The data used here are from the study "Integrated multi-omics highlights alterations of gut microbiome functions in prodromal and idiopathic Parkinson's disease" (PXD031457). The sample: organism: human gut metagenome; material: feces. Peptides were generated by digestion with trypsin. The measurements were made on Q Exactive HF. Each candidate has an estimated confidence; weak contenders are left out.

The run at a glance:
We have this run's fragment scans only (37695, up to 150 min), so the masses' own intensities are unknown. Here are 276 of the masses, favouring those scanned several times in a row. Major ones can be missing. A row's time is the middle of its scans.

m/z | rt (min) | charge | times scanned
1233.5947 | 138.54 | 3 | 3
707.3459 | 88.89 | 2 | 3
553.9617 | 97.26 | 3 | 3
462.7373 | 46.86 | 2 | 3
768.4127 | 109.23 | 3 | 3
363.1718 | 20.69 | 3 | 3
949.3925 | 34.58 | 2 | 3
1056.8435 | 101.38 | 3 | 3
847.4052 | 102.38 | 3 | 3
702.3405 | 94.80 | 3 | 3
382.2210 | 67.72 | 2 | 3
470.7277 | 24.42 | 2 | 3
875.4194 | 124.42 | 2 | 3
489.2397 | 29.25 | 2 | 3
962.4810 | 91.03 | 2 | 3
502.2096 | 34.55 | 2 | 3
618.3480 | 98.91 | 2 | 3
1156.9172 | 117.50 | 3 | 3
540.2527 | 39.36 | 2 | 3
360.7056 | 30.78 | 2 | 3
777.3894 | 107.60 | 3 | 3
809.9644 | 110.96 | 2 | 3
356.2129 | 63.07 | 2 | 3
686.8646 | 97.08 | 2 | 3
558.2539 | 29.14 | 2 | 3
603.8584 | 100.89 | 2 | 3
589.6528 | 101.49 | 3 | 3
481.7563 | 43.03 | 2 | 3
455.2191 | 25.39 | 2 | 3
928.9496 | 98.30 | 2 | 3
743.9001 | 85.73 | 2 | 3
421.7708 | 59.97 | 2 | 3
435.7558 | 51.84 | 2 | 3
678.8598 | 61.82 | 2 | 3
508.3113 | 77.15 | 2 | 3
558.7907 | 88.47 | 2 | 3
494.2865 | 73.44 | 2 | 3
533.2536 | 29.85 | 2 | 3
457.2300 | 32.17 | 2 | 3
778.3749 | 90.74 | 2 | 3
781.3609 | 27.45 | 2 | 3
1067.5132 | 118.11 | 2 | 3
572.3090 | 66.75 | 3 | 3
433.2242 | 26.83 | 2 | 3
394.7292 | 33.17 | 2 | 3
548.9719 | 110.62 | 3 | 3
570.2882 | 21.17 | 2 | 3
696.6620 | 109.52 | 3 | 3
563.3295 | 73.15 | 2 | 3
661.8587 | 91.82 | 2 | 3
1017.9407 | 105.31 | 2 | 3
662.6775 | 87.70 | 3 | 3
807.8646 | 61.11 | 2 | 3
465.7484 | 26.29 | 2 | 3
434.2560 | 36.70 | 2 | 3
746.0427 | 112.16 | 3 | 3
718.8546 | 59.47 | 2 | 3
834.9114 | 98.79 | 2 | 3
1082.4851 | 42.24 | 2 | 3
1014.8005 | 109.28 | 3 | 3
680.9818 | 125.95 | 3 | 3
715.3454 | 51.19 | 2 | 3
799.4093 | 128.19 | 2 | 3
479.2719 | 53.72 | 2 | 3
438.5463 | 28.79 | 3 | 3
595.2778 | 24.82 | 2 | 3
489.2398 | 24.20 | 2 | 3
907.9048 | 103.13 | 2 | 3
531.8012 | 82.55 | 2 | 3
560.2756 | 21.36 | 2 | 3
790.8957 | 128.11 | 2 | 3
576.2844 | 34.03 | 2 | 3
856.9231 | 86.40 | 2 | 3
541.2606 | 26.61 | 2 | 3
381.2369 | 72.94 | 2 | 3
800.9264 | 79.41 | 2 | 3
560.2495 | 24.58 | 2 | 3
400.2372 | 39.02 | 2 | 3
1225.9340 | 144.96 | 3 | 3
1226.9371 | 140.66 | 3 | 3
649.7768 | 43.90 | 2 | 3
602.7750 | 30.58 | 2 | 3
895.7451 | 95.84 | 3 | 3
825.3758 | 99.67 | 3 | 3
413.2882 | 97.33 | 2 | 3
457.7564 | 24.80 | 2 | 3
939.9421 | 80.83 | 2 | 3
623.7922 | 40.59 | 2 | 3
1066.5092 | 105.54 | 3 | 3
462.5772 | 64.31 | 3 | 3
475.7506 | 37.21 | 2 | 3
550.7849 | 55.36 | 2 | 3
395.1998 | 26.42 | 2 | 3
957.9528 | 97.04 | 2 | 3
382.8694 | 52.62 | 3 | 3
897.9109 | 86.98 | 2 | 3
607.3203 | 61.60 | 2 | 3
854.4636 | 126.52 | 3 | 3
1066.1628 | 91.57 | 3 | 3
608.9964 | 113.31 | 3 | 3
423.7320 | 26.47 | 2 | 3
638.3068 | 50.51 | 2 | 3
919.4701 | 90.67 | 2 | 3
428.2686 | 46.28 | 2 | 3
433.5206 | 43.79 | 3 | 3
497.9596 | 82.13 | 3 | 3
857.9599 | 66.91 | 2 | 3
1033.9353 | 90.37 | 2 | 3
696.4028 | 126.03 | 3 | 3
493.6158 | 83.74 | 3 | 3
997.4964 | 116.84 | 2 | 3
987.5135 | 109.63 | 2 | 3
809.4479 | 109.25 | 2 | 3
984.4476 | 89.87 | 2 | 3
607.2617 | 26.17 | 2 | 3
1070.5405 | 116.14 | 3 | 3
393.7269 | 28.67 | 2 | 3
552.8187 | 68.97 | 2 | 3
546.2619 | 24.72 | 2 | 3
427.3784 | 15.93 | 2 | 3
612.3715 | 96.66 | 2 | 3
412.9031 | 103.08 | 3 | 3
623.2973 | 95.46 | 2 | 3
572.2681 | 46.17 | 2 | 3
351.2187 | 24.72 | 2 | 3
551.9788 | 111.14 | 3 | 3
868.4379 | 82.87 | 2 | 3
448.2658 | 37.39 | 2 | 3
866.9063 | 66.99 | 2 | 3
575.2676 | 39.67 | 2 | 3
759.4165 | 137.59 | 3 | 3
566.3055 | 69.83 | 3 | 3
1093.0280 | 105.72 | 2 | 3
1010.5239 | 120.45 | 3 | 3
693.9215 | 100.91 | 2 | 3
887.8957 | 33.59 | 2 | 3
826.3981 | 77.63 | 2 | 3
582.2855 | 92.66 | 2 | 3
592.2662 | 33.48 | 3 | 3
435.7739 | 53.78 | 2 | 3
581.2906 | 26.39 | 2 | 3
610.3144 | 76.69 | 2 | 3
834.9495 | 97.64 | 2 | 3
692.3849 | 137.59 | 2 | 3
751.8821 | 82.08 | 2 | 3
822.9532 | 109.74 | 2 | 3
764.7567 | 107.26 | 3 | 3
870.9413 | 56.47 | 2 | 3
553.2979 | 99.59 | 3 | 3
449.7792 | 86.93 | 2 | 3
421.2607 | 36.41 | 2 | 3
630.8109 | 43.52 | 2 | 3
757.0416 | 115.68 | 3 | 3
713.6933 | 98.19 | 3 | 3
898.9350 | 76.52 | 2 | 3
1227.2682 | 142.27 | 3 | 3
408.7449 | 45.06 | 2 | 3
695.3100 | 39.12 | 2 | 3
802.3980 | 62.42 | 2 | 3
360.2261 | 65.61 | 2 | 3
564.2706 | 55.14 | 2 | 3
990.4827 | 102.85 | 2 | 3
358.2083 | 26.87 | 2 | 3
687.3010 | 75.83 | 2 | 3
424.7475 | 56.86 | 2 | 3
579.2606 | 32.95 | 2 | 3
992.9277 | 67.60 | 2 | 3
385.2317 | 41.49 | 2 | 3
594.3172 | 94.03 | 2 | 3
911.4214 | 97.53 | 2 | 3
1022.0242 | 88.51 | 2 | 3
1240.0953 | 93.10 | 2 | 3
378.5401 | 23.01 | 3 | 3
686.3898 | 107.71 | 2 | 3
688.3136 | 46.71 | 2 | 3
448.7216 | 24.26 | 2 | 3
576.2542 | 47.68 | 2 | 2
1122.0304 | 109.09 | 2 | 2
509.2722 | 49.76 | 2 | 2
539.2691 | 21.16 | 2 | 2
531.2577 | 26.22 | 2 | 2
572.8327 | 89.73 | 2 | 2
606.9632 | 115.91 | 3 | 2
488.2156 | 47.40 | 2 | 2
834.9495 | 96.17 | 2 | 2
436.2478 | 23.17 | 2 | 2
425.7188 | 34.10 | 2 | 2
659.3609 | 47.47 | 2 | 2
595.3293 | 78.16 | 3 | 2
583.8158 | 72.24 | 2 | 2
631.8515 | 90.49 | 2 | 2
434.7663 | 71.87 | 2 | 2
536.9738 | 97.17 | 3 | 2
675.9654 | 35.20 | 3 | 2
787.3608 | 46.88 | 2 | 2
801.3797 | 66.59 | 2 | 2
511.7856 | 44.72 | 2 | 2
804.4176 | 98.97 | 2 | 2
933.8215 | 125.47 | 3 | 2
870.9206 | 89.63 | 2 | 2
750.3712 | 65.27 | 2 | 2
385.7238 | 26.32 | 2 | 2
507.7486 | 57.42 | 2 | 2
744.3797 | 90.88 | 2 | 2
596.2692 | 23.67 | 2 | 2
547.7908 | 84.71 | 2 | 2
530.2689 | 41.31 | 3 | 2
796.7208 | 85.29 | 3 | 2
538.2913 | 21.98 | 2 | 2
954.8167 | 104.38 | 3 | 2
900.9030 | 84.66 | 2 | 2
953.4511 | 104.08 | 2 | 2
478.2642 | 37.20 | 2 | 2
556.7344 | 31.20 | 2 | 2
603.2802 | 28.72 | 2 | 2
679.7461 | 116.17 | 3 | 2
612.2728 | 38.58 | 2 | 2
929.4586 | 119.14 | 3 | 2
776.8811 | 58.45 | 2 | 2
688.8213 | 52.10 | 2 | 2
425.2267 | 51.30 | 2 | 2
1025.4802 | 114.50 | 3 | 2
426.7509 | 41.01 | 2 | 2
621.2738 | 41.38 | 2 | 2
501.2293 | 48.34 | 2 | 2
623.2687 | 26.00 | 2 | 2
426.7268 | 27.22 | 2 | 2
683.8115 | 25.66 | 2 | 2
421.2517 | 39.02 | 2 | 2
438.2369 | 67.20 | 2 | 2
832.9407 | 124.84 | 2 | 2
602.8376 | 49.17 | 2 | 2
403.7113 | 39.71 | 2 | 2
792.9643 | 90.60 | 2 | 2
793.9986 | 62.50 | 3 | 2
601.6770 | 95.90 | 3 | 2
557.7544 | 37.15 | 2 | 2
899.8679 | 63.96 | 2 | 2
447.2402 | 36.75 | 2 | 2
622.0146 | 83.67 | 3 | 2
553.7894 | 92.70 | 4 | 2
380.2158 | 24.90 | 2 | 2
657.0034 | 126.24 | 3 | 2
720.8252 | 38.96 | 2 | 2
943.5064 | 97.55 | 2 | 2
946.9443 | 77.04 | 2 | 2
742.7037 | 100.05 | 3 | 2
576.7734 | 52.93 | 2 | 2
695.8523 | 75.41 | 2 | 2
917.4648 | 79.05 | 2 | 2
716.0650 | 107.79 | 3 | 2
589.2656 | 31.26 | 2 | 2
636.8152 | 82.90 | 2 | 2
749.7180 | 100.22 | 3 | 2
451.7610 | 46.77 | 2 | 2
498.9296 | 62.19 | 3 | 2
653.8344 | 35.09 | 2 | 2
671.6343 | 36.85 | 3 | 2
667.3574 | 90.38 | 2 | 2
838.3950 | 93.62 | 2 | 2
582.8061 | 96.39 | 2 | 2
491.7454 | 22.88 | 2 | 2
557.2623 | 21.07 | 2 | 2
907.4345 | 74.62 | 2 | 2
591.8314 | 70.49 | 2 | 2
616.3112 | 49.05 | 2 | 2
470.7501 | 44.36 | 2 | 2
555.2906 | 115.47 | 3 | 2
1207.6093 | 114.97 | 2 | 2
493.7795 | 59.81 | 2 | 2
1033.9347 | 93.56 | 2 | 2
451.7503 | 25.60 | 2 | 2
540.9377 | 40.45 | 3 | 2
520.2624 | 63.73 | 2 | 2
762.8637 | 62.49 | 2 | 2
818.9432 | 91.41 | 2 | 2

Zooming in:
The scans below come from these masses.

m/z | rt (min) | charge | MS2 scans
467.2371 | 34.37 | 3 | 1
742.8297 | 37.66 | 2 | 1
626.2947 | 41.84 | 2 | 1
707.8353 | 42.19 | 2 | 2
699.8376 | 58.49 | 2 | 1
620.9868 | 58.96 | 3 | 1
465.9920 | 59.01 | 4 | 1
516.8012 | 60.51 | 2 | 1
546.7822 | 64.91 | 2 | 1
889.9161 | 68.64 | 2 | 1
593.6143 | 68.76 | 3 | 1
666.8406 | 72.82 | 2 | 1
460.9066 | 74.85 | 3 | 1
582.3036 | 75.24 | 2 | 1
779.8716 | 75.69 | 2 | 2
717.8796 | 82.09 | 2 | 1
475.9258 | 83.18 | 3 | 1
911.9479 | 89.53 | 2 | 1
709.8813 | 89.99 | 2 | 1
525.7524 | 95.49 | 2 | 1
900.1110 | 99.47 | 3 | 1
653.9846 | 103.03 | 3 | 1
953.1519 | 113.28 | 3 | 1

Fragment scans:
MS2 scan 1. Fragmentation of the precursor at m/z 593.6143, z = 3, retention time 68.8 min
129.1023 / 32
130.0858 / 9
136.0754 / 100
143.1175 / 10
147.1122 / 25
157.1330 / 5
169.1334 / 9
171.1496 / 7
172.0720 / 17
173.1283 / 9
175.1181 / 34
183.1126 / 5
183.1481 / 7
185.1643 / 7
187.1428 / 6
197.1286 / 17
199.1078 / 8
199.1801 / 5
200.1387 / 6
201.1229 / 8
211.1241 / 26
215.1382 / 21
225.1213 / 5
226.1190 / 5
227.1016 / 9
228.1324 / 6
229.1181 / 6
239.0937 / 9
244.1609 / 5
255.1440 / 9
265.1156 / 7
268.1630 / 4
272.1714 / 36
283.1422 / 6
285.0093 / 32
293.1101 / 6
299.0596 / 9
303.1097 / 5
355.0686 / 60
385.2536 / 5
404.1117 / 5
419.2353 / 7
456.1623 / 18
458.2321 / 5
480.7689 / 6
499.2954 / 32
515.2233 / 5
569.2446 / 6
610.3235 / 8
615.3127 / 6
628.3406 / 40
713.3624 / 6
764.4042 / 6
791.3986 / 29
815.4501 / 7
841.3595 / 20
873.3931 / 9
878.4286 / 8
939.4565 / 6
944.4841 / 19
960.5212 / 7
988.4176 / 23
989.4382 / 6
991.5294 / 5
Assigned peaks: {"175.1181": "y1 +R", "272.1714": "y2 +P", "385.2536": "y3 +I", "499.2954": "y4 +N", "628.3406": "y5 +E", "791.3986": "y6 +Y", "456.1623": "b4", "569.2446": "b5 +I", "841.3595": "b9", "988.4176": "b10 +F", "255.1440": "y2-NH3", "610.3235": "y5-H2O", "172.0720": "int. GGG", "187.1428": "int. IT-CO", "197.1286": "int. IT-H2O", "200.1387": "int. NI-CO", "215.1382": "int. IT", "228.1324": "int. NI", "265.1156": "int. YE-CO", "293.1101": "int. YE", "136.0754": "imm(Y)"}
Candidate: AC[Carbamidomethyl]SHITGGGFYENIPR [99%]

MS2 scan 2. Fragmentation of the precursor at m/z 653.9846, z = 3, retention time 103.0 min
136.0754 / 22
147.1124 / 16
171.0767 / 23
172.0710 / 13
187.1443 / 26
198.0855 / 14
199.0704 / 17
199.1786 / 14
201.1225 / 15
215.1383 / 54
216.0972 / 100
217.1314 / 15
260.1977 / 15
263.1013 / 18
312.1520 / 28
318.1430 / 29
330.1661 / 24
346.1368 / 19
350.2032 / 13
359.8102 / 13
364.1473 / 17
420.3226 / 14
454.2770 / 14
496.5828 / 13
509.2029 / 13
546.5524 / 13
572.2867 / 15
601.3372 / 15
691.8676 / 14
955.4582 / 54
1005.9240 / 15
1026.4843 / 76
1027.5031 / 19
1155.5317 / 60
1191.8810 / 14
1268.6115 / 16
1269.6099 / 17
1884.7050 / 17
Assigned peaks: {"147.1124": "y1 +K", "260.1977": "y2 +L", "454.2770": "y4 +GH", "601.3372": "y5 +F", "955.4582": "y8 +GC[Carbamidomethyl]H", "1026.4843": "y9 +A", "1155.5317": "y10 +E", "1268.6115": "y11 +L", "216.0972": "b2 +TN", "198.0855": "b2-H2O", "199.0704": "b2-NH3", "346.1368": "b3-NH3", "187.1443": "int. TL-CO", "215.1383": "int. TL", "263.1013": "int. FD", "312.1520": "int. DTL-H2O", "330.1661": "int. DTL", "364.1473": "int. FDT", "1269.6099": "y11 M+1"}
Candidate: TNFDTLLEAGC[Carbamidomethyl]HFGHLK [99%]

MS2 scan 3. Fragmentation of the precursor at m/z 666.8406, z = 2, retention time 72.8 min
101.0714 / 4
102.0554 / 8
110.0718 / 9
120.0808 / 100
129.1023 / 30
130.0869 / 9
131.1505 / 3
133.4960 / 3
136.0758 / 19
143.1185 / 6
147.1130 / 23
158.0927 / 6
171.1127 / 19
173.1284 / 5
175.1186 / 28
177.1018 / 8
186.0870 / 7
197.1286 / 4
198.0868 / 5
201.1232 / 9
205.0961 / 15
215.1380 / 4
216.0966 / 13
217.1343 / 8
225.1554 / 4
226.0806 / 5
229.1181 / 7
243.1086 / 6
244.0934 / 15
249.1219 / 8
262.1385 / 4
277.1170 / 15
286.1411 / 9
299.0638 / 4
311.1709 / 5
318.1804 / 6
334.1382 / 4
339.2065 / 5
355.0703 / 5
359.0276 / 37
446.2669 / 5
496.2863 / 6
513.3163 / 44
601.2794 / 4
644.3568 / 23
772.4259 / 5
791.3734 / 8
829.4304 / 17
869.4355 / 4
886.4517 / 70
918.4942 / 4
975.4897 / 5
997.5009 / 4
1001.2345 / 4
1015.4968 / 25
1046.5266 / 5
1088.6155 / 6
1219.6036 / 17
Assigned peaks: {"175.1186": "y1 +R", "513.3163": "y4 +PLQ", "644.3568": "y5 +M", "772.4259": "y6 +Q", "829.4304": "y7 +G", "886.4517": "y8 +G", "1015.4968": "y9 +E", "1219.6036": "y11 +GF", "171.1127": "b2 +IG", "318.1804": "b3 +F", "158.0927": "y1-NH3", "496.2863": "y4-NH3", "869.4355": "y8-NH3", "997.5009": "y9-H2O", "143.1185": "a2", "177.1018": "int. GF-CO", "186.0870": "int. GQ", "205.0961": "int. GF", "226.0806": "int. EGG-H2O", "243.1086": "int. GGQ", "244.0934": "int. EGG", "249.1219": "int. FE-CO", "277.1170": "int. FE", "334.1382": "int. GFE", "101.0714": "imm(Q)", "102.0554": "imm(E)", "120.0808": "imm(F)"}
Candidate: IGFEGGQMPLQR [99%]

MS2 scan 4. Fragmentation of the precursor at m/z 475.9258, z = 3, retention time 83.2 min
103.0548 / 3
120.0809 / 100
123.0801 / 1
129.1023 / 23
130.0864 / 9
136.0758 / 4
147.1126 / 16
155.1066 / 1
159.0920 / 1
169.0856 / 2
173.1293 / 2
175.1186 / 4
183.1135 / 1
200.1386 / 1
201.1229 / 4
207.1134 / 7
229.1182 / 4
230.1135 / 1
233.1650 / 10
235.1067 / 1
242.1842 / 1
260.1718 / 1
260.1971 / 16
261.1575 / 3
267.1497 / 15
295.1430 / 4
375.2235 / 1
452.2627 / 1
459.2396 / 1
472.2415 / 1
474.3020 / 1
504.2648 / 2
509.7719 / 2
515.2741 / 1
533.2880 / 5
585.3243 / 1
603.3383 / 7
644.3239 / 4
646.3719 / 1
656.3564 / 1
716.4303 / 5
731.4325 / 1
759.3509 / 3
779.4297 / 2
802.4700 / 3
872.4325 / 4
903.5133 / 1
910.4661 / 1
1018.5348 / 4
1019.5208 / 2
Assigned peaks: {"147.1126": "y1 +K", "260.1971": "y2 +I", "375.2235": "y3 +D", "504.2648": "y4 +E", "603.3383": "y5 +V", "731.4325": "y6 +K", "802.4700": "y7 +A", "903.5133": "y8 +T", "452.2627": "y8^2", "1018.5348": "y9 +D", "509.7719": "y9^2", "295.1430": "b2 +FF", "129.1023": "y1-H2O", "130.0864": "y1-NH3", "242.1842": "y2-H2O", "585.3243": "y5-H2O", "267.1497": "a2", "200.1386": "int. AK", "201.1229": "int. ID-CO", "229.1182": "int. ID", "233.1650": "int. FI-CO", "261.1575": "int. FI", "472.2415": "int. KVED", "120.0809": "imm(F)"}
Candidate: FFIDTAKVEDIK [99%]

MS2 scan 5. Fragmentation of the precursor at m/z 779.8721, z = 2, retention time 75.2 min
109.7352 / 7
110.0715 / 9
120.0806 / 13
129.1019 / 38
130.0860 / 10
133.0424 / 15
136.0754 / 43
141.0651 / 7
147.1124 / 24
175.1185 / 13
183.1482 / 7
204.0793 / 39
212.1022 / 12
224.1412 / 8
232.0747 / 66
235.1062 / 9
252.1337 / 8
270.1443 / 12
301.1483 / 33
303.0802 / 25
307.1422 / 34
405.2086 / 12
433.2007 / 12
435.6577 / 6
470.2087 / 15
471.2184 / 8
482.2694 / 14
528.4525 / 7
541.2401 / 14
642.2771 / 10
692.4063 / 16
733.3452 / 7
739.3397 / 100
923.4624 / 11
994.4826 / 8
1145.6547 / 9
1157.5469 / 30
Assigned peaks: {"147.1124": "y1 +K", "307.1422": "y2 +C[Carbamidomethyl]", "470.2087": "y3 +Y", "541.2401": "y4 +A", "739.3397": "y6 +PT", "923.4624": "y8 +AL", "1157.5469": "y10 +YA", "232.0747": "b2 +C[Carbamidomethyl]A", "129.1019": "y1-H2O", "130.0860": "y1-NH3", "133.0424": "a1", "204.0793": "a2", "235.1062": "int. YA", "252.1337": "int. PTA-H2O", "270.1443": "int. PTA", "405.2086": "int. AAVY", "136.0754": "imm(Y)"}
Candidate: C[Carbamidomethyl]AAVYAALPTAYC[Carbamidomethyl]K [99%]

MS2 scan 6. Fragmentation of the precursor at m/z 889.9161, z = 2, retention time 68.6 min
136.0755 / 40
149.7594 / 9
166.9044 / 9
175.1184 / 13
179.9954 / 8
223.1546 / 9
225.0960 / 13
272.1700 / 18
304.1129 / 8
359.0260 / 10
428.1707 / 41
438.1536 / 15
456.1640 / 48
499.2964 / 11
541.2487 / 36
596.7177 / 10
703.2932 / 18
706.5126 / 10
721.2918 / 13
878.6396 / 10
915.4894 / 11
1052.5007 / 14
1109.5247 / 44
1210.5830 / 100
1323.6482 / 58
The same neutral mass as scan 1, at another charge and at about the same time. Shared peaks include that scan's b4, y1, y2 and y4.
Assigned peaks: {"175.1184": "y1 +R", "272.1700": "y2 +P", "499.2964": "y4 +NI", "1052.5007": "y9", "1109.5247": "y10 +G", "1210.5830": "y11 +T", "1323.6482": "y12 +I", "456.1640": "b4", "438.1536": "b4-H2O", "428.1707": "a4", "225.0960": "int. SH", "136.0755": "imm(Y)"}
Candidate: AC[Carbamidomethyl]SHITGGGFYENIPR [90%]

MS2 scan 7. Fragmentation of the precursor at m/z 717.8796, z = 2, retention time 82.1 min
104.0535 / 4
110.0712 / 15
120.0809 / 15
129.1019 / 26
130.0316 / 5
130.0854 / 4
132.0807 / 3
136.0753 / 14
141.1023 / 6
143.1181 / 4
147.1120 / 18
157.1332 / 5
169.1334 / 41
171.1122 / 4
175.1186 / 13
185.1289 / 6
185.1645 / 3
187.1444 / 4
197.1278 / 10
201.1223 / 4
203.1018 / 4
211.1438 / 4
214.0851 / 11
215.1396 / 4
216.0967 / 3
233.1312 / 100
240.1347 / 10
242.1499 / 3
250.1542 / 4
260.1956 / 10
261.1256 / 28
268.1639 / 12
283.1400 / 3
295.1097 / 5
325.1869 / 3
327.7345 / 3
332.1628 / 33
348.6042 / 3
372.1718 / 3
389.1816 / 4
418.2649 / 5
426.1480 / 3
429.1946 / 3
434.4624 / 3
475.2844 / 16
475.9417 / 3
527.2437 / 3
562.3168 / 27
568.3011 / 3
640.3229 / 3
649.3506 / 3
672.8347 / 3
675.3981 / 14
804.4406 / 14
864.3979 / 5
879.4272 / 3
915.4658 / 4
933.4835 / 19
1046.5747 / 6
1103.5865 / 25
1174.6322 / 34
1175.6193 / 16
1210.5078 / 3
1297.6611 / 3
Assigned peaks: {"147.1120": "y1 +K", "260.1956": "y2 +L", "418.2649": "y4 +GT", "475.2844": "y5 +G", "562.3168": "y6 +S", "675.3981": "y7 +I", "804.4406": "y8 +E", "933.4835": "y9 +E", "1046.5747": "y10 +L", "1103.5865": "y11 +G", "1174.6322": "y12 +A", "261.1256": "b2 +M[Oxidation]I", "332.1628": "b3 +A", "389.1816": "b4 +G", "129.1019": "y1-H2O", "130.0854": "y1-NH3", "915.4658": "y9-H2O", "197.1278": "b2-CH4SO", "268.1639": "b3-CH4SO", "325.1869": "b4-CH4SO", "233.1312": "a2", "143.1181": "int. GL-CO", "157.1332": "int. IA-CO", "171.1122": "int. GL", "185.1289": "int. IA", "187.1444": "int. TL-CO", "201.1223": "int. IS", "215.1396": "int. TL", "216.0967": "int. GGT", "242.1499": "int. IAG", "372.1718": "int. LEE", "429.1946": "int. GLEE", "104.0535": "imm(M)"}
Candidate: M[Oxidation]IAGLEEISGGTLK [99%]

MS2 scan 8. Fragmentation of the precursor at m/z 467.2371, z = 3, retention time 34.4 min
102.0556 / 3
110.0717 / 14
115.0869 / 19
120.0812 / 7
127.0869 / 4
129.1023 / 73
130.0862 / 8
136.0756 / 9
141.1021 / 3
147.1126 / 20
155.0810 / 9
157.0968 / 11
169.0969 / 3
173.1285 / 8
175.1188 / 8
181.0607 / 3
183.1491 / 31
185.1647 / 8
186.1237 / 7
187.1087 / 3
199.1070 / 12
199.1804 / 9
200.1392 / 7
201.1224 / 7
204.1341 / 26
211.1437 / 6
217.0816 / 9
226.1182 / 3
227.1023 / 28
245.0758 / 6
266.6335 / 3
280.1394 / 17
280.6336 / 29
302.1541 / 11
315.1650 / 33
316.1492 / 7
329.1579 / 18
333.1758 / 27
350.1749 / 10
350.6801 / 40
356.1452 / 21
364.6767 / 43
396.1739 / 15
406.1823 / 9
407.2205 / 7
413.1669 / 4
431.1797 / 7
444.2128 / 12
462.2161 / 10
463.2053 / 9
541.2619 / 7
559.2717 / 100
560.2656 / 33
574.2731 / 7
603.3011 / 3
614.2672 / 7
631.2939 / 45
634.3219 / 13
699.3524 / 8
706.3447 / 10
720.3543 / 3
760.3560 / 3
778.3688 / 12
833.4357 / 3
Assigned peaks: {"147.1126": "y1 +K", "204.1341": "y2 +G", "333.1758": "y3 +E", "462.2161": "y4 +E", "559.2717": "y5 +P", "280.1394": "y5^2", "155.0810": "b2 +GP", "406.1823": "b4 +NH", "463.2053": "b5 +G", "280.6336": "b6^2 +P", "631.2939": "b7 +A", "316.1492": "b7^2", "364.6767": "b8^2 +P", "129.1023": "y1-H2O", "130.0862": "y1-NH3", "186.1237": "y2-H2O", "187.1087": "y2-NH3", "315.1650": "y3-H2O", "444.2128": "y4-H2O", "541.2619": "y5-H2O", "614.2672": "b7-NH3", "127.0869": "a2", "603.3011": "a7", "141.1021": "int. PA-CO", "169.0969": "int. PA", "183.1491": "int. PI-CO", "199.1070": "int. PE-CO", "211.1437": "int. PI", "226.1182": "int. GPA", "227.1023": "int. PE", "356.1452": "int. PEE", "413.1669": "int. PEEG", "574.2731": "int. PNHGPA", "102.0556": "imm(E)", "110.0717": "imm(H)"}
Candidate: GPNHGPAPIPEEGK [99%]

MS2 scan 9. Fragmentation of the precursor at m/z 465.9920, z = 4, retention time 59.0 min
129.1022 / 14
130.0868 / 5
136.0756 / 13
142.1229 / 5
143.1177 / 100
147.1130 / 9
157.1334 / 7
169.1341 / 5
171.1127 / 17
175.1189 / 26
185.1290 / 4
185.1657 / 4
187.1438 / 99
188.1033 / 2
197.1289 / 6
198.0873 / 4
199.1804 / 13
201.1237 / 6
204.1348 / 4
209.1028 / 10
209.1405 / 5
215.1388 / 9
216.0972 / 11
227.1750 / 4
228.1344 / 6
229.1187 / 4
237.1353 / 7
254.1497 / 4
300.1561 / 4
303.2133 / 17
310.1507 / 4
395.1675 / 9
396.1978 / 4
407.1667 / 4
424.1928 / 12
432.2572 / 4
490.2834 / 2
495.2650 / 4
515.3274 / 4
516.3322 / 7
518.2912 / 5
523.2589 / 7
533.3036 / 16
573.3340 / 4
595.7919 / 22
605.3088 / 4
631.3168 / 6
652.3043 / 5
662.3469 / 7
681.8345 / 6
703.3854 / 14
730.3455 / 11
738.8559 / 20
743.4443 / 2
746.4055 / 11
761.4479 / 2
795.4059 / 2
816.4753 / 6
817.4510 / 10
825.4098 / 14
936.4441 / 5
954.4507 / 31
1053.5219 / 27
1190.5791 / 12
Assigned peaks: {"175.1189": "y1 +R", "303.2133": "y2 +K", "432.2572": "y3 +E", "533.3036": "y4 +T", "662.3469": "y5 +E", "825.4098": "y6 +Y", "954.4507": "y7 +E", "681.8345": "y11^2", "738.8559": "y12^2 +N", "795.4059": "y13^2 +I", "171.1127": "b2 +GI", "936.4441": "y7-H2O", "730.3455": "y12-NH3^2", "254.1497": "b3-H2O", "143.1177": "a2", "187.1438": "int. IT-CO", "197.1289": "int. IT-H2O", "209.1028": "int. AH", "215.1388": "int. IT", "228.1344": "int. IN", "136.0756": "imm(Y)"}
Candidate: GITINSAHIEYETEKR [99%]

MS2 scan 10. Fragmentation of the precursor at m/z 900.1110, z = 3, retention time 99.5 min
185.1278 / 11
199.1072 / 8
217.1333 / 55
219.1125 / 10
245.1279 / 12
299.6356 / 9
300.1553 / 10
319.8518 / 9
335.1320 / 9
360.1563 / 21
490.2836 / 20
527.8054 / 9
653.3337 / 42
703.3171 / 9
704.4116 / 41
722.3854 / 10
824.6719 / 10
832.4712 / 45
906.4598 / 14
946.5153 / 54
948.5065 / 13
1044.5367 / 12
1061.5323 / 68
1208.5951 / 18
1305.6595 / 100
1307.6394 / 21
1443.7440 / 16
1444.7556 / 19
Assigned peaks: {"490.2836": "y4", "704.4116": "y6 +TI", "832.4712": "y8 +GA", "946.5153": "y9 +N", "1061.5323": "y10 +D", "1208.5951": "y11 +F", "1305.6595": "y12 +P", "653.3337": "y12^2", "185.1278": "b2 +LA", "300.1553": "b3 +D", "1443.7440": "y14-H2O", "217.1333": "int. PF-CO", "245.1279": "int. PF", "335.1320": "int. NYG", "360.1563": "int. PFD", "1444.7556": "y14-H2O M+1"}
Candidate: LADSTVDEKNYGVPFDNGATIMAIR picked at isotope +1 [90%]

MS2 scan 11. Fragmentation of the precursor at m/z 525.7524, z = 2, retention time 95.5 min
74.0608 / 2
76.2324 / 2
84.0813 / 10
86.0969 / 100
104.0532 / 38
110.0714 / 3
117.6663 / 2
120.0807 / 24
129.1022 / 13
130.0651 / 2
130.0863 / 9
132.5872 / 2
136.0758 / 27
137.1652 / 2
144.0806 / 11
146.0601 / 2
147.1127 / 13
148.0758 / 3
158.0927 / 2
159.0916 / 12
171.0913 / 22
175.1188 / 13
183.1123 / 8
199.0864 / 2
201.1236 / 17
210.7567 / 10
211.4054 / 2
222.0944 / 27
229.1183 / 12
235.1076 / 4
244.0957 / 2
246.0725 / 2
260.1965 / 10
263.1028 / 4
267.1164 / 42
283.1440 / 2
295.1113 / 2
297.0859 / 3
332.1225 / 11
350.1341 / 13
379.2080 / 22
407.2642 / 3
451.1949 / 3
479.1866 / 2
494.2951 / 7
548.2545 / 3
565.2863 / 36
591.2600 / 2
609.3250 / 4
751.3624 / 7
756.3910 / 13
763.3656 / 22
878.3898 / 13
Assigned peaks: {"147.1127": "y1 +K", "260.1965": "y2 +L", "407.2642": "y3 +F", "494.2951": "y4 +S", "609.3250": "y5 +D", "756.3910": "y6 +F", "295.1113": "b2 +MY", "129.1022": "y1-H2O", "130.0863": "y1-NH3", "267.1164": "a2", "235.1076": "int. SF", "263.1028": "int. FD", "332.1225": "int. FDS-H2O", "350.1341": "int. FDS", "84.0813": "imm(K-NH3)", "86.0969": "imm(L/I)", "104.0532": "imm(M)", "120.0807": "imm(F)", "136.0758": "imm(Y)"}
Candidate: MYFDSFLK [99%]

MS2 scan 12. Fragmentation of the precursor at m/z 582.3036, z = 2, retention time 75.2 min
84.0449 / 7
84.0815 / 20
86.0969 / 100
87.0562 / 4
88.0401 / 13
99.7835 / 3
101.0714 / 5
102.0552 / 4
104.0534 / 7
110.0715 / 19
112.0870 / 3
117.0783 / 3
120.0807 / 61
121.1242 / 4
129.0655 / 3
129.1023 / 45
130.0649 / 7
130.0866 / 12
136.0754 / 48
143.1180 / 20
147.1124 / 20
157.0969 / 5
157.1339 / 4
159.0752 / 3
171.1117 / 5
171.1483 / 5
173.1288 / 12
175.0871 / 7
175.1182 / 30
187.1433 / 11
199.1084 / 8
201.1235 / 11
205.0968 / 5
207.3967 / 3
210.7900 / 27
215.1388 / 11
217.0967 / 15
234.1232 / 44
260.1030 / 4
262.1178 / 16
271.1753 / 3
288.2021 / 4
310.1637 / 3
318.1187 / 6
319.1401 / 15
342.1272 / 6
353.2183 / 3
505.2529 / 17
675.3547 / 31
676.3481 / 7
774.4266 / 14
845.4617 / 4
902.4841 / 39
Assigned peaks: {"175.1182": "y1 +R", "505.2529": "y4 +GLC[Carbamidomethyl]", "675.3547": "y6 +GI", "774.4266": "y7 +V", "845.4617": "y8 +A", "902.4841": "y9 +G", "262.1178": "b2 +NF", "319.1401": "b3 +G", "318.1187": "y2-NH3", "87.0562": "a1", "234.1232": "a2", "101.0714": "int. GA-CO", "129.0655": "int. GA", "129.1023": "int. VG-CO", "143.1180": "int. AV-CO", "157.0969": "int. VG", "171.1117": "int. AV", "205.0968": "int. FG", "86.0969": "imm(L/I)", "112.0870": "imm(R-NH3)", "120.0807": "imm(F)"}
Candidate: NFGAVGIGLC[Carbamidomethyl]R [85%]

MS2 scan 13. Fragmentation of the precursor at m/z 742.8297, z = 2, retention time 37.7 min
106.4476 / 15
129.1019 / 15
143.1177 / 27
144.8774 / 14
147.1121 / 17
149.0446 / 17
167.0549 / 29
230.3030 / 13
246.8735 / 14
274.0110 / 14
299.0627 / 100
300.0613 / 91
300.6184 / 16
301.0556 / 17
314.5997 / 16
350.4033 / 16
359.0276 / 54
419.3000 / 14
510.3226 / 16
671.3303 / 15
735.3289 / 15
Assigned peaks: nothing assigned
Candidate: not identified

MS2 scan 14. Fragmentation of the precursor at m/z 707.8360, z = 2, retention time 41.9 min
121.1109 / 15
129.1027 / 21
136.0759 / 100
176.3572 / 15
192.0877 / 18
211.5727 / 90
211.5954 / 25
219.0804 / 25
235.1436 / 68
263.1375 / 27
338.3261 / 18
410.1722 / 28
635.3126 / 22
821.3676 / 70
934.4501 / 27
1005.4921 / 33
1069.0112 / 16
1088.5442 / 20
Assigned peaks: {"635.3126": "y6", "821.3676": "y8 +DA", "934.4501": "y9 +L", "1005.4921": "y10 +A", "263.1375": "b2 +YV", "410.1722": "b3 +M[Oxidation]", "235.1436": "a2", "219.0804": "int. M[Oxidation]A", "136.0759": "imm(Y)"}
Candidate: YVM[Oxidation]ALDAGTTSNR [90%]

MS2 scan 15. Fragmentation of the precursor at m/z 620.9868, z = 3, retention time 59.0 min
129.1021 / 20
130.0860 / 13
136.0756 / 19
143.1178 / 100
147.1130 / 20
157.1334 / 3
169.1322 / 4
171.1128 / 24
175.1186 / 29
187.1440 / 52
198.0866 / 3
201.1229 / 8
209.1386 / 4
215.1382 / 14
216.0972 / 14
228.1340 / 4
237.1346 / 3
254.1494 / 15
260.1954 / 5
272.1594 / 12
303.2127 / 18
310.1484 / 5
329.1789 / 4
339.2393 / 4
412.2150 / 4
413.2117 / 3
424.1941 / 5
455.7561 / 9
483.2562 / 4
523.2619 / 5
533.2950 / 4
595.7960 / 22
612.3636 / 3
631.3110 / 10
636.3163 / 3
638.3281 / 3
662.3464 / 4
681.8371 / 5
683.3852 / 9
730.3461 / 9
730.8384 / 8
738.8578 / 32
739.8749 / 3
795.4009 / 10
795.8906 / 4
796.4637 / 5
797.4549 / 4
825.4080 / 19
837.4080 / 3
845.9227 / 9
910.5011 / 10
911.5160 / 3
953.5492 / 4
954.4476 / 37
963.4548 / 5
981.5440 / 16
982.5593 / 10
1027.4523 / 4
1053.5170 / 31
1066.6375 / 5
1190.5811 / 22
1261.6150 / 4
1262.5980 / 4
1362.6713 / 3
The same neutral mass as scan 9, in a different charge state and at about the same time. Shared peaks include that scan's y1, y2, y5, y6, y7, y11^2, y12^2 and y13^2.
Assigned peaks: {"175.1186": "y1 +R", "303.2127": "y2 +K", "662.3464": "y5 +ETE", "825.4080": "y6 +Y", "413.2117": "y6^2", "954.4476": "y7 +E", "638.3281": "y10^2 +AHI", "1362.6713": "y11 +S", "681.8371": "y11^2", "738.8578": "y12^2 +N", "795.4009": "y13^2 +I", "845.9227": "y14^2 +T", "171.1128": "b2 +GI", "272.1594": "b3 +T", "730.3461": "y12-NH3^2", "837.4080": "y14-NH3^2", "254.1494": "b3-H2O", "143.1178": "a2", "187.1440": "int. IT-CO", "215.1382": "int. IT", "228.1340": "int. IN", "329.1789": "int. TIN", "136.0756": "imm(Y)"}
Candidate: GITINSAHIEYETEKR [99%]

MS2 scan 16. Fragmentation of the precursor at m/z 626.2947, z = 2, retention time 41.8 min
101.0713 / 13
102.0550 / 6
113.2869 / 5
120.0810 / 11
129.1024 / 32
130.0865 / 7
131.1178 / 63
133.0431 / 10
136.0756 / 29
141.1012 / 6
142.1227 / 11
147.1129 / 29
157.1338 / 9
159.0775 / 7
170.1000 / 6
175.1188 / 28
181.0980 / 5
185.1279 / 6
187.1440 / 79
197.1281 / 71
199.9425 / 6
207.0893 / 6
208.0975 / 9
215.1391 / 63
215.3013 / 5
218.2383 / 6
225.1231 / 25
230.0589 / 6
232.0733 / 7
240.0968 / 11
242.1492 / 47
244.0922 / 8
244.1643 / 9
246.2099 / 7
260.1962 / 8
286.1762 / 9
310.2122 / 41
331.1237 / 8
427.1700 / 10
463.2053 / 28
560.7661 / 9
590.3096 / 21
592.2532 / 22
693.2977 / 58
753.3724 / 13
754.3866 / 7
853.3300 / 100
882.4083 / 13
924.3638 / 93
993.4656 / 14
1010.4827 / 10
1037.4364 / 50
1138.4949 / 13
Assigned peaks: {"175.1188": "y1 +R", "463.2053": "y3 +C[Carbamidomethyl]Q", "592.2532": "y4 +E", "693.2977": "y5 +T", "853.3300": "y6 +C[Carbamidomethyl]", "427.1700": "y6^2", "924.3638": "y7 +A", "1037.4364": "y8 +L", "1138.4949": "y9 +T", "215.1391": "b2 +IT", "197.1281": "b2-H2O", "310.2122": "b3-H2O", "187.1440": "a2", "157.1338": "int. LA-CO", "185.1279": "int. LA", "232.0733": "int. AC[Carbamidomethyl]", "286.1762": "int. TLA", "101.0713": "imm(Q)", "102.0550": "imm(E)", "133.0431": "imm(C(cam))"}
Candidate: ITLAC[Carbamidomethyl]TEC[Carbamidomethyl]QR [99%]

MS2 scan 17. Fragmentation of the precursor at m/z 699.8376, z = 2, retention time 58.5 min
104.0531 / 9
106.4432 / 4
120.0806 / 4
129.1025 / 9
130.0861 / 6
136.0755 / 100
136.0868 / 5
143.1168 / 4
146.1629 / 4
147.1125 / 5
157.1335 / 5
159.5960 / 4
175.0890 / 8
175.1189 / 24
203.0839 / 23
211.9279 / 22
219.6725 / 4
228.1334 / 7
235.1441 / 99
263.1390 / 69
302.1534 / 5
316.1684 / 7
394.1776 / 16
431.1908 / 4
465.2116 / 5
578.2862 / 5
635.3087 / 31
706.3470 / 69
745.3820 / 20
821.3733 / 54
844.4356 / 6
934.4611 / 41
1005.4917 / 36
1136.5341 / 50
Relative to scan 14, this peptide measures about 16.00 Da lighter. The peaks in common include that scan's b2, y6, y9 and y10. Shifted by that mass: scan 14's b3 to 394.1776.
Assigned peaks: {"175.1189": "y1 +R", "578.2862": "y5", "635.3087": "y6 +G", "706.3470": "y7 +A", "934.4611": "y9 +LD", "1005.4917": "y10 +A", "1136.5341": "y11 +M", "263.1390": "b2 +YV", "394.1776": "b3 +M", "465.2116": "b4 +A", "821.3733": "b8", "235.1441": "a2", "175.0890": "int. MA-CO", "203.0839": "int. MA", "302.1534": "int. VMA", "316.1684": "int. MAL", "104.0531": "imm(M)", "136.0755": "imm(Y)"}
Candidate: YVMALDAGTTSNR [99%]

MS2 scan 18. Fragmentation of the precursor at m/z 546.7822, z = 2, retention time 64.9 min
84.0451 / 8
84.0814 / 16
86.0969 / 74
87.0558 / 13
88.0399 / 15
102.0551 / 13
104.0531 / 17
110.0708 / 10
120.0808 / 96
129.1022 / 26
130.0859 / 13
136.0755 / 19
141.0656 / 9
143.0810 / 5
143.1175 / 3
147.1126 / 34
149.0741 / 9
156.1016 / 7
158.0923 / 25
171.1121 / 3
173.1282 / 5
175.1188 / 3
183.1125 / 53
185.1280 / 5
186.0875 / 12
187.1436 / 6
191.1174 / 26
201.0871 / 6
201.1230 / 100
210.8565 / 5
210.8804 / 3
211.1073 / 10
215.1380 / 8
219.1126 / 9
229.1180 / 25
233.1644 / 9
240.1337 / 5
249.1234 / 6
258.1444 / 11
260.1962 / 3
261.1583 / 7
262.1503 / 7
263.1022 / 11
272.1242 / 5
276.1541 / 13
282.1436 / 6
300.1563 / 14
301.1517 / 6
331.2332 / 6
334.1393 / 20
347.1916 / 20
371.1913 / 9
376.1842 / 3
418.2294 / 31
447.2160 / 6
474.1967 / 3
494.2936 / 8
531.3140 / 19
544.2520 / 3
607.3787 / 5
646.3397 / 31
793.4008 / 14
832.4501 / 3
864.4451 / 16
Assigned peaks: {"147.1126": "y1 +K", "276.1541": "y2 +E", "347.1916": "y3 +A", "418.2294": "y4 +A", "531.3140": "y5 +I", "646.3397": "y6 +D", "793.4008": "y7 +F", "864.4451": "y8 +A", "229.1180": "b2 +EV", "300.1563": "b3 +A", "129.1022": "y1-H2O", "130.0859": "y1-NH3", "258.1444": "y2-H2O", "211.1073": "b2-H2O", "282.1436": "b3-H2O", "102.0551": "a1", "201.1230": "a2", "143.0810": "int. AA", "143.1175": "int. VA-CO", "171.1121": "int. VA", "185.1280": "int. IA", "191.1174": "int. AF-CO", "201.0871": "int. AE", "219.1126": "int. AF", "263.1022": "int. FD", "272.1242": "int. AAE", "334.1393": "int. AFD", "371.1913": "int. DIAA", "376.1842": "int. FDI", "84.0451": "imm(E-H2O)", "84.0814": "imm(K-NH3)", "86.0969": "imm(L/I)", "88.0399": "imm(D)", "120.0808": "imm(F)"}
Candidate: EVAFDIAAEK [99%]

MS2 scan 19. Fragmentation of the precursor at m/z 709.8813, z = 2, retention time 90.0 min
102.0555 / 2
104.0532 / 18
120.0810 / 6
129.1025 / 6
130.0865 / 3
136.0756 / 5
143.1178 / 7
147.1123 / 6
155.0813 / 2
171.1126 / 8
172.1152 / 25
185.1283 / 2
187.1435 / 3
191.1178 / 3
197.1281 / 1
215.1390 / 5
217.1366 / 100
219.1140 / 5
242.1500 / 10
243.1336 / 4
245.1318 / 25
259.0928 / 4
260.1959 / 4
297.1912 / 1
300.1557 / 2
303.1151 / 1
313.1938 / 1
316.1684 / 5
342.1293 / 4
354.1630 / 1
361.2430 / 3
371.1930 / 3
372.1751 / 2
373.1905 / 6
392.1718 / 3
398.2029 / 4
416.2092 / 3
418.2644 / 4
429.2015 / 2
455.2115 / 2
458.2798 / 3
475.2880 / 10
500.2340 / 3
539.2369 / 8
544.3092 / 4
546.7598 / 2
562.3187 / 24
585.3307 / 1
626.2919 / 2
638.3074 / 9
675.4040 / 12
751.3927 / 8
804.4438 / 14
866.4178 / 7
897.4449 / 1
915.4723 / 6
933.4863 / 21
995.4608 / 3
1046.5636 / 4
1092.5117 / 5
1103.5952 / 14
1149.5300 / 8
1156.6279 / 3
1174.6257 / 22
Relative to scan 7, this peptide measures about 16.00 Da lighter. Shared peaks include scan 7's y5, y6, y7, y8, y9, y10, y11 and y12. Shifted by that mass: scan 7's b2 to 245.1318, b3 to 316.1684, b4 to 373.1905.
Assigned peaks: {"147.1123": "y1 +K", "260.1959": "y2 +L", "361.2430": "y3 +T", "418.2644": "y4 +G", "475.2880": "y5 +G", "562.3187": "y6 +S", "675.4040": "y7 +I", "804.4438": "y8 +E", "933.4863": "y9 +E", "1046.5636": "y10 +L", "1103.5952": "y11 +G", "1174.6257": "y12 +A", "245.1318": "b2 +MI", "316.1684": "b3 +A", "373.1905": "b4 +G", "129.1025": "y1-H2O", "130.0865": "y1-NH3", "544.3092": "y6-H2O", "915.4723": "y9-H2O", "1156.6279": "y12-H2O", "217.1366": "a2", "143.1178": "int. GL-CO", "171.1126": "int. GL", "185.1283": "int. IA", "187.1435": "int. TL-CO", "197.1281": "int. TL-H2O", "215.1390": "int. TL", "242.1500": "int. IAG", "243.1336": "int. LE", "259.0928": "int. EE", "300.1557": "int. GLE", "354.1630": "int. LEE-H2O", "371.1930": "int. AGLE", "372.1751": "int. LEE", "102.0555": "imm(E)", "104.0532": "imm(M)"}
Candidate: MIAGLEEISGGTLK [99%]

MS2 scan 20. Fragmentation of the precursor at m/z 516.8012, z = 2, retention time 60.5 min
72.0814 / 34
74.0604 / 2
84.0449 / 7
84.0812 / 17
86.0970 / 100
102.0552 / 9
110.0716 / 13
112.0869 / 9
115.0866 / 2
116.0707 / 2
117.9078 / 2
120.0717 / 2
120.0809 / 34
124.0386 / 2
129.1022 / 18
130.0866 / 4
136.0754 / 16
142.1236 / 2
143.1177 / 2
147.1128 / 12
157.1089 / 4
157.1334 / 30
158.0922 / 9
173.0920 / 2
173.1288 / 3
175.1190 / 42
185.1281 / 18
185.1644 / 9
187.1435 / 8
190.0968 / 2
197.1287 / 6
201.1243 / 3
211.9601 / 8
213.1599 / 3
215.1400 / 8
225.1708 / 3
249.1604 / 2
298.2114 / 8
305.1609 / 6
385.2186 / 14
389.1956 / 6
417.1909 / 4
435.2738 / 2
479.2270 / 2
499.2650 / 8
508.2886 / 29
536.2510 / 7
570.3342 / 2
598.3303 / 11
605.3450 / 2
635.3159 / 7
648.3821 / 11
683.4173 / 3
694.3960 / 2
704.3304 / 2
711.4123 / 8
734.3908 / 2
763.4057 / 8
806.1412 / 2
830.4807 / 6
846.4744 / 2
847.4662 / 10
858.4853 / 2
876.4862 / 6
Assigned peaks: {"175.1190": "y1 +R", "435.2738": "y3 +IF", "648.3821": "y5 +NV", "763.4057": "y6 +D", "876.4862": "y7 +L", "385.2186": "b3 +RLD", "499.2650": "b4 +N", "598.3303": "b5 +V", "711.4123": "b6 +I", "858.4853": "b7 +F", "157.1089": "y1-H2O", "158.0922": "y1-NH3", "305.1609": "y2-NH3", "694.3960": "b6-NH3", "570.3342": "a5", "683.4173": "a6", "508.2886": "precursor-NH3^2", "185.1644": "int. VI-CO", "213.1599": "int. VI", "72.0814": "imm(V)", "86.0970": "imm(L/I)", "112.0869": "imm(R-NH3)", "120.0809": "imm(F)"}
Candidate: RLDNVIFR [50%]; RIDNVIFR [50%]
Leucine and isoleucine cannot be told apart here.

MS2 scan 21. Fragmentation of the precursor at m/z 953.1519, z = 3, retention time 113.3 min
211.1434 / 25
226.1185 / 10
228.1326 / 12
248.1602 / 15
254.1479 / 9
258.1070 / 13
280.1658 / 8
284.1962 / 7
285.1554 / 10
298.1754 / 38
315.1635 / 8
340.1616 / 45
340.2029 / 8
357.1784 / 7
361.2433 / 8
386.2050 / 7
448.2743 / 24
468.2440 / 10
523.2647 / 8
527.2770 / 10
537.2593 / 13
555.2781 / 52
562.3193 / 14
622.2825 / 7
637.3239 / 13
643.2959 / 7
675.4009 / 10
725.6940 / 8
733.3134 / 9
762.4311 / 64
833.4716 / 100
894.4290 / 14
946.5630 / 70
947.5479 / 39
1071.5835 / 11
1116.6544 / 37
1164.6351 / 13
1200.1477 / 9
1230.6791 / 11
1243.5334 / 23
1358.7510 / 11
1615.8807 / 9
Assigned peaks: {"248.1602": "y2 +TK", "361.2433": "y3 +L", "448.2743": "y4 +S", "562.3193": "y5 +N", "675.4009": "y6 +L", "762.4311": "y7 +S", "833.4716": "y8 +A", "946.5630": "y9 +L", "1116.6544": "y11 +GL", "1358.7510": "y13 +QN", "1615.8807": "y16 +GAE", "258.1070": "b3 +AGE", "468.2440": "b5 +PL", "555.2781": "b6 +S", "894.4290": "b10", "537.2593": "b6-H2O", "527.2770": "a6", "211.1434": "int. PL", "226.1185": "int. PGA", "228.1326": "int. LN", "280.1658": "int. PLS-H2O", "284.1962": "int. GLL", "285.1554": "int. NGL", "298.1754": "int. PLS", "315.1635": "int. SLN", "340.1616": "int. PGAN", "386.2050": "int. ASLN"}
Candidate: AGEPLSPGANPSYGAEQNGLLASLNSLTK picked at isotope +1 [99%]

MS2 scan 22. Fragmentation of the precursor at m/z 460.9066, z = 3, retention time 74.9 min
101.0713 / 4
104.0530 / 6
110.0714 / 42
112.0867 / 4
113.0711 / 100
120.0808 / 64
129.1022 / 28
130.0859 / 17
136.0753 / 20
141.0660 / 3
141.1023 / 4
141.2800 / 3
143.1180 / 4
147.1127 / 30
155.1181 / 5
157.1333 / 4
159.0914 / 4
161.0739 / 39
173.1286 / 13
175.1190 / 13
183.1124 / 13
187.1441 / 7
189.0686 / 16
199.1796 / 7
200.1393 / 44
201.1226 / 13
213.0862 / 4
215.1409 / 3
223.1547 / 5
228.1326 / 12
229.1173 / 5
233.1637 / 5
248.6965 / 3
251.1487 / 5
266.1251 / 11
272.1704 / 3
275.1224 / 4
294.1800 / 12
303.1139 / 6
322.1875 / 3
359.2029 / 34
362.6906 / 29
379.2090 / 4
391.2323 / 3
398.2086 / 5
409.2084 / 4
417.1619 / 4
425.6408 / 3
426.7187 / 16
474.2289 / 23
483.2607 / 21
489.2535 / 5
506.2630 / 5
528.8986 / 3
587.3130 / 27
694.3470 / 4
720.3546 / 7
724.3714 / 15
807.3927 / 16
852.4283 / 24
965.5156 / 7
Assigned peaks: {"175.1190": "y1 +R", "272.1704": "y2 +P", "359.2029": "y3 +S", "474.2289": "y4 +D", "587.3130": "y5 +I", "724.3714": "y6 +H", "362.6906": "y6^2", "398.2086": "y7^2 +A", "852.4283": "y8 +G", "426.7187": "y8^2", "965.5156": "y9 +L", "483.2607": "y9^2", "189.0686": "b2 +GM", "303.1139": "b3 +N", "161.0739": "a2", "266.1251": "int. GAH", "322.1875": "int. AHI", "379.2090": "int. LGAH", "104.0530": "imm(M)", "110.0714": "imm(H)", "112.0867": "imm(R-NH3)"}
Candidate: GMNILGAHIDSPR [99%]

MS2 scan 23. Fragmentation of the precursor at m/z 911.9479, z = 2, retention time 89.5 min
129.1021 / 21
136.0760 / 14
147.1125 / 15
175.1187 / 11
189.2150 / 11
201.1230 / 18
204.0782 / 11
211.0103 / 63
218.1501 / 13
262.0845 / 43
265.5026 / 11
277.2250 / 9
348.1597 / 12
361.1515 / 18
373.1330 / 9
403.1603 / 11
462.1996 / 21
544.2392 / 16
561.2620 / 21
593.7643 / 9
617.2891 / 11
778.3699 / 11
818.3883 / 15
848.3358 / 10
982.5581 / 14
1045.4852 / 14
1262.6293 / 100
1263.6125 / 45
Assigned peaks: {"147.1125": "y1 +K", "218.1501": "y2 +A", "818.3883": "y8", "1262.6293": "y12", "201.1230": "b2 +SL", "348.1597": "b3 +M[Oxidation]", "462.1996": "b4 +N", "561.2620": "b5 +V", "129.1021": "y1-H2O", "544.2392": "b5-NH3", "1045.4852": "b10-NH3", "262.0845": "int. M[Oxidation]N", "361.1515": "int. M[Oxidation]NV", "373.1330": "int. GDAE", "617.2891": "int. PFVTGD"}
Candidate: SLM[Oxidation]NVPFVTGDAELDAK [90%]

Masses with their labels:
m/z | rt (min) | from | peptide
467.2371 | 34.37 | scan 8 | GPNHGPAPIPEEGK
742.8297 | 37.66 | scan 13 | not assigned
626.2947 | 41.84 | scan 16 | ITLAC[Carbamidomethyl]TEC[Carbamidomethyl]QR
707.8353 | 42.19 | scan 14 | YVM[Oxidation]ALDAGTTSNR
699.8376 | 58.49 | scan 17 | YVMALDAGTTSNR
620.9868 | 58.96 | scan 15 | GITINSAHIEYETEKR
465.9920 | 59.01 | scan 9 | GITINSAHIEYETEKR
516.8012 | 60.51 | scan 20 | RLDNVIFR (I or L uncertain)
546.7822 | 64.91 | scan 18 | EVAFDIAAEK
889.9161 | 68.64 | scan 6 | AC[Carbamidomethyl]SHITGGGFYENIPR
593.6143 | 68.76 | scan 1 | AC[Carbamidomethyl]SHITGGGFYENIPR
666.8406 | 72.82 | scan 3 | IGFEGGQMPLQR
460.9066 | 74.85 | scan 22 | GMNILGAHIDSPR
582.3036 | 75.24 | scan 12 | NFGAVGIGLC[Carbamidomethyl]R
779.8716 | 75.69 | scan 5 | C[Carbamidomethyl]AAVYAALPTAYC[Carbamidomethyl]K
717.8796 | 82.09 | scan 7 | M[Oxidation]IAGLEEISGGTLK
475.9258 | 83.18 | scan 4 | FFIDTAKVEDIK
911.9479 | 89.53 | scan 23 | SLM[Oxidation]NVPFVTGDAELDAK
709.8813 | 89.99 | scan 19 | MIAGLEEISGGTLK
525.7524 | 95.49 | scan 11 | MYFDSFLK
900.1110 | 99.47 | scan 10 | LADSTVDEKNYGVPFDNGATIMAIR picked at isotope +1
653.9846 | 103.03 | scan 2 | TNFDTLLEAGC[Carbamidomethyl]HFGHLK
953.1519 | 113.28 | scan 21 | AGEPLSPGANPSYGAEQNGLLASLNSLTK picked at isotope +1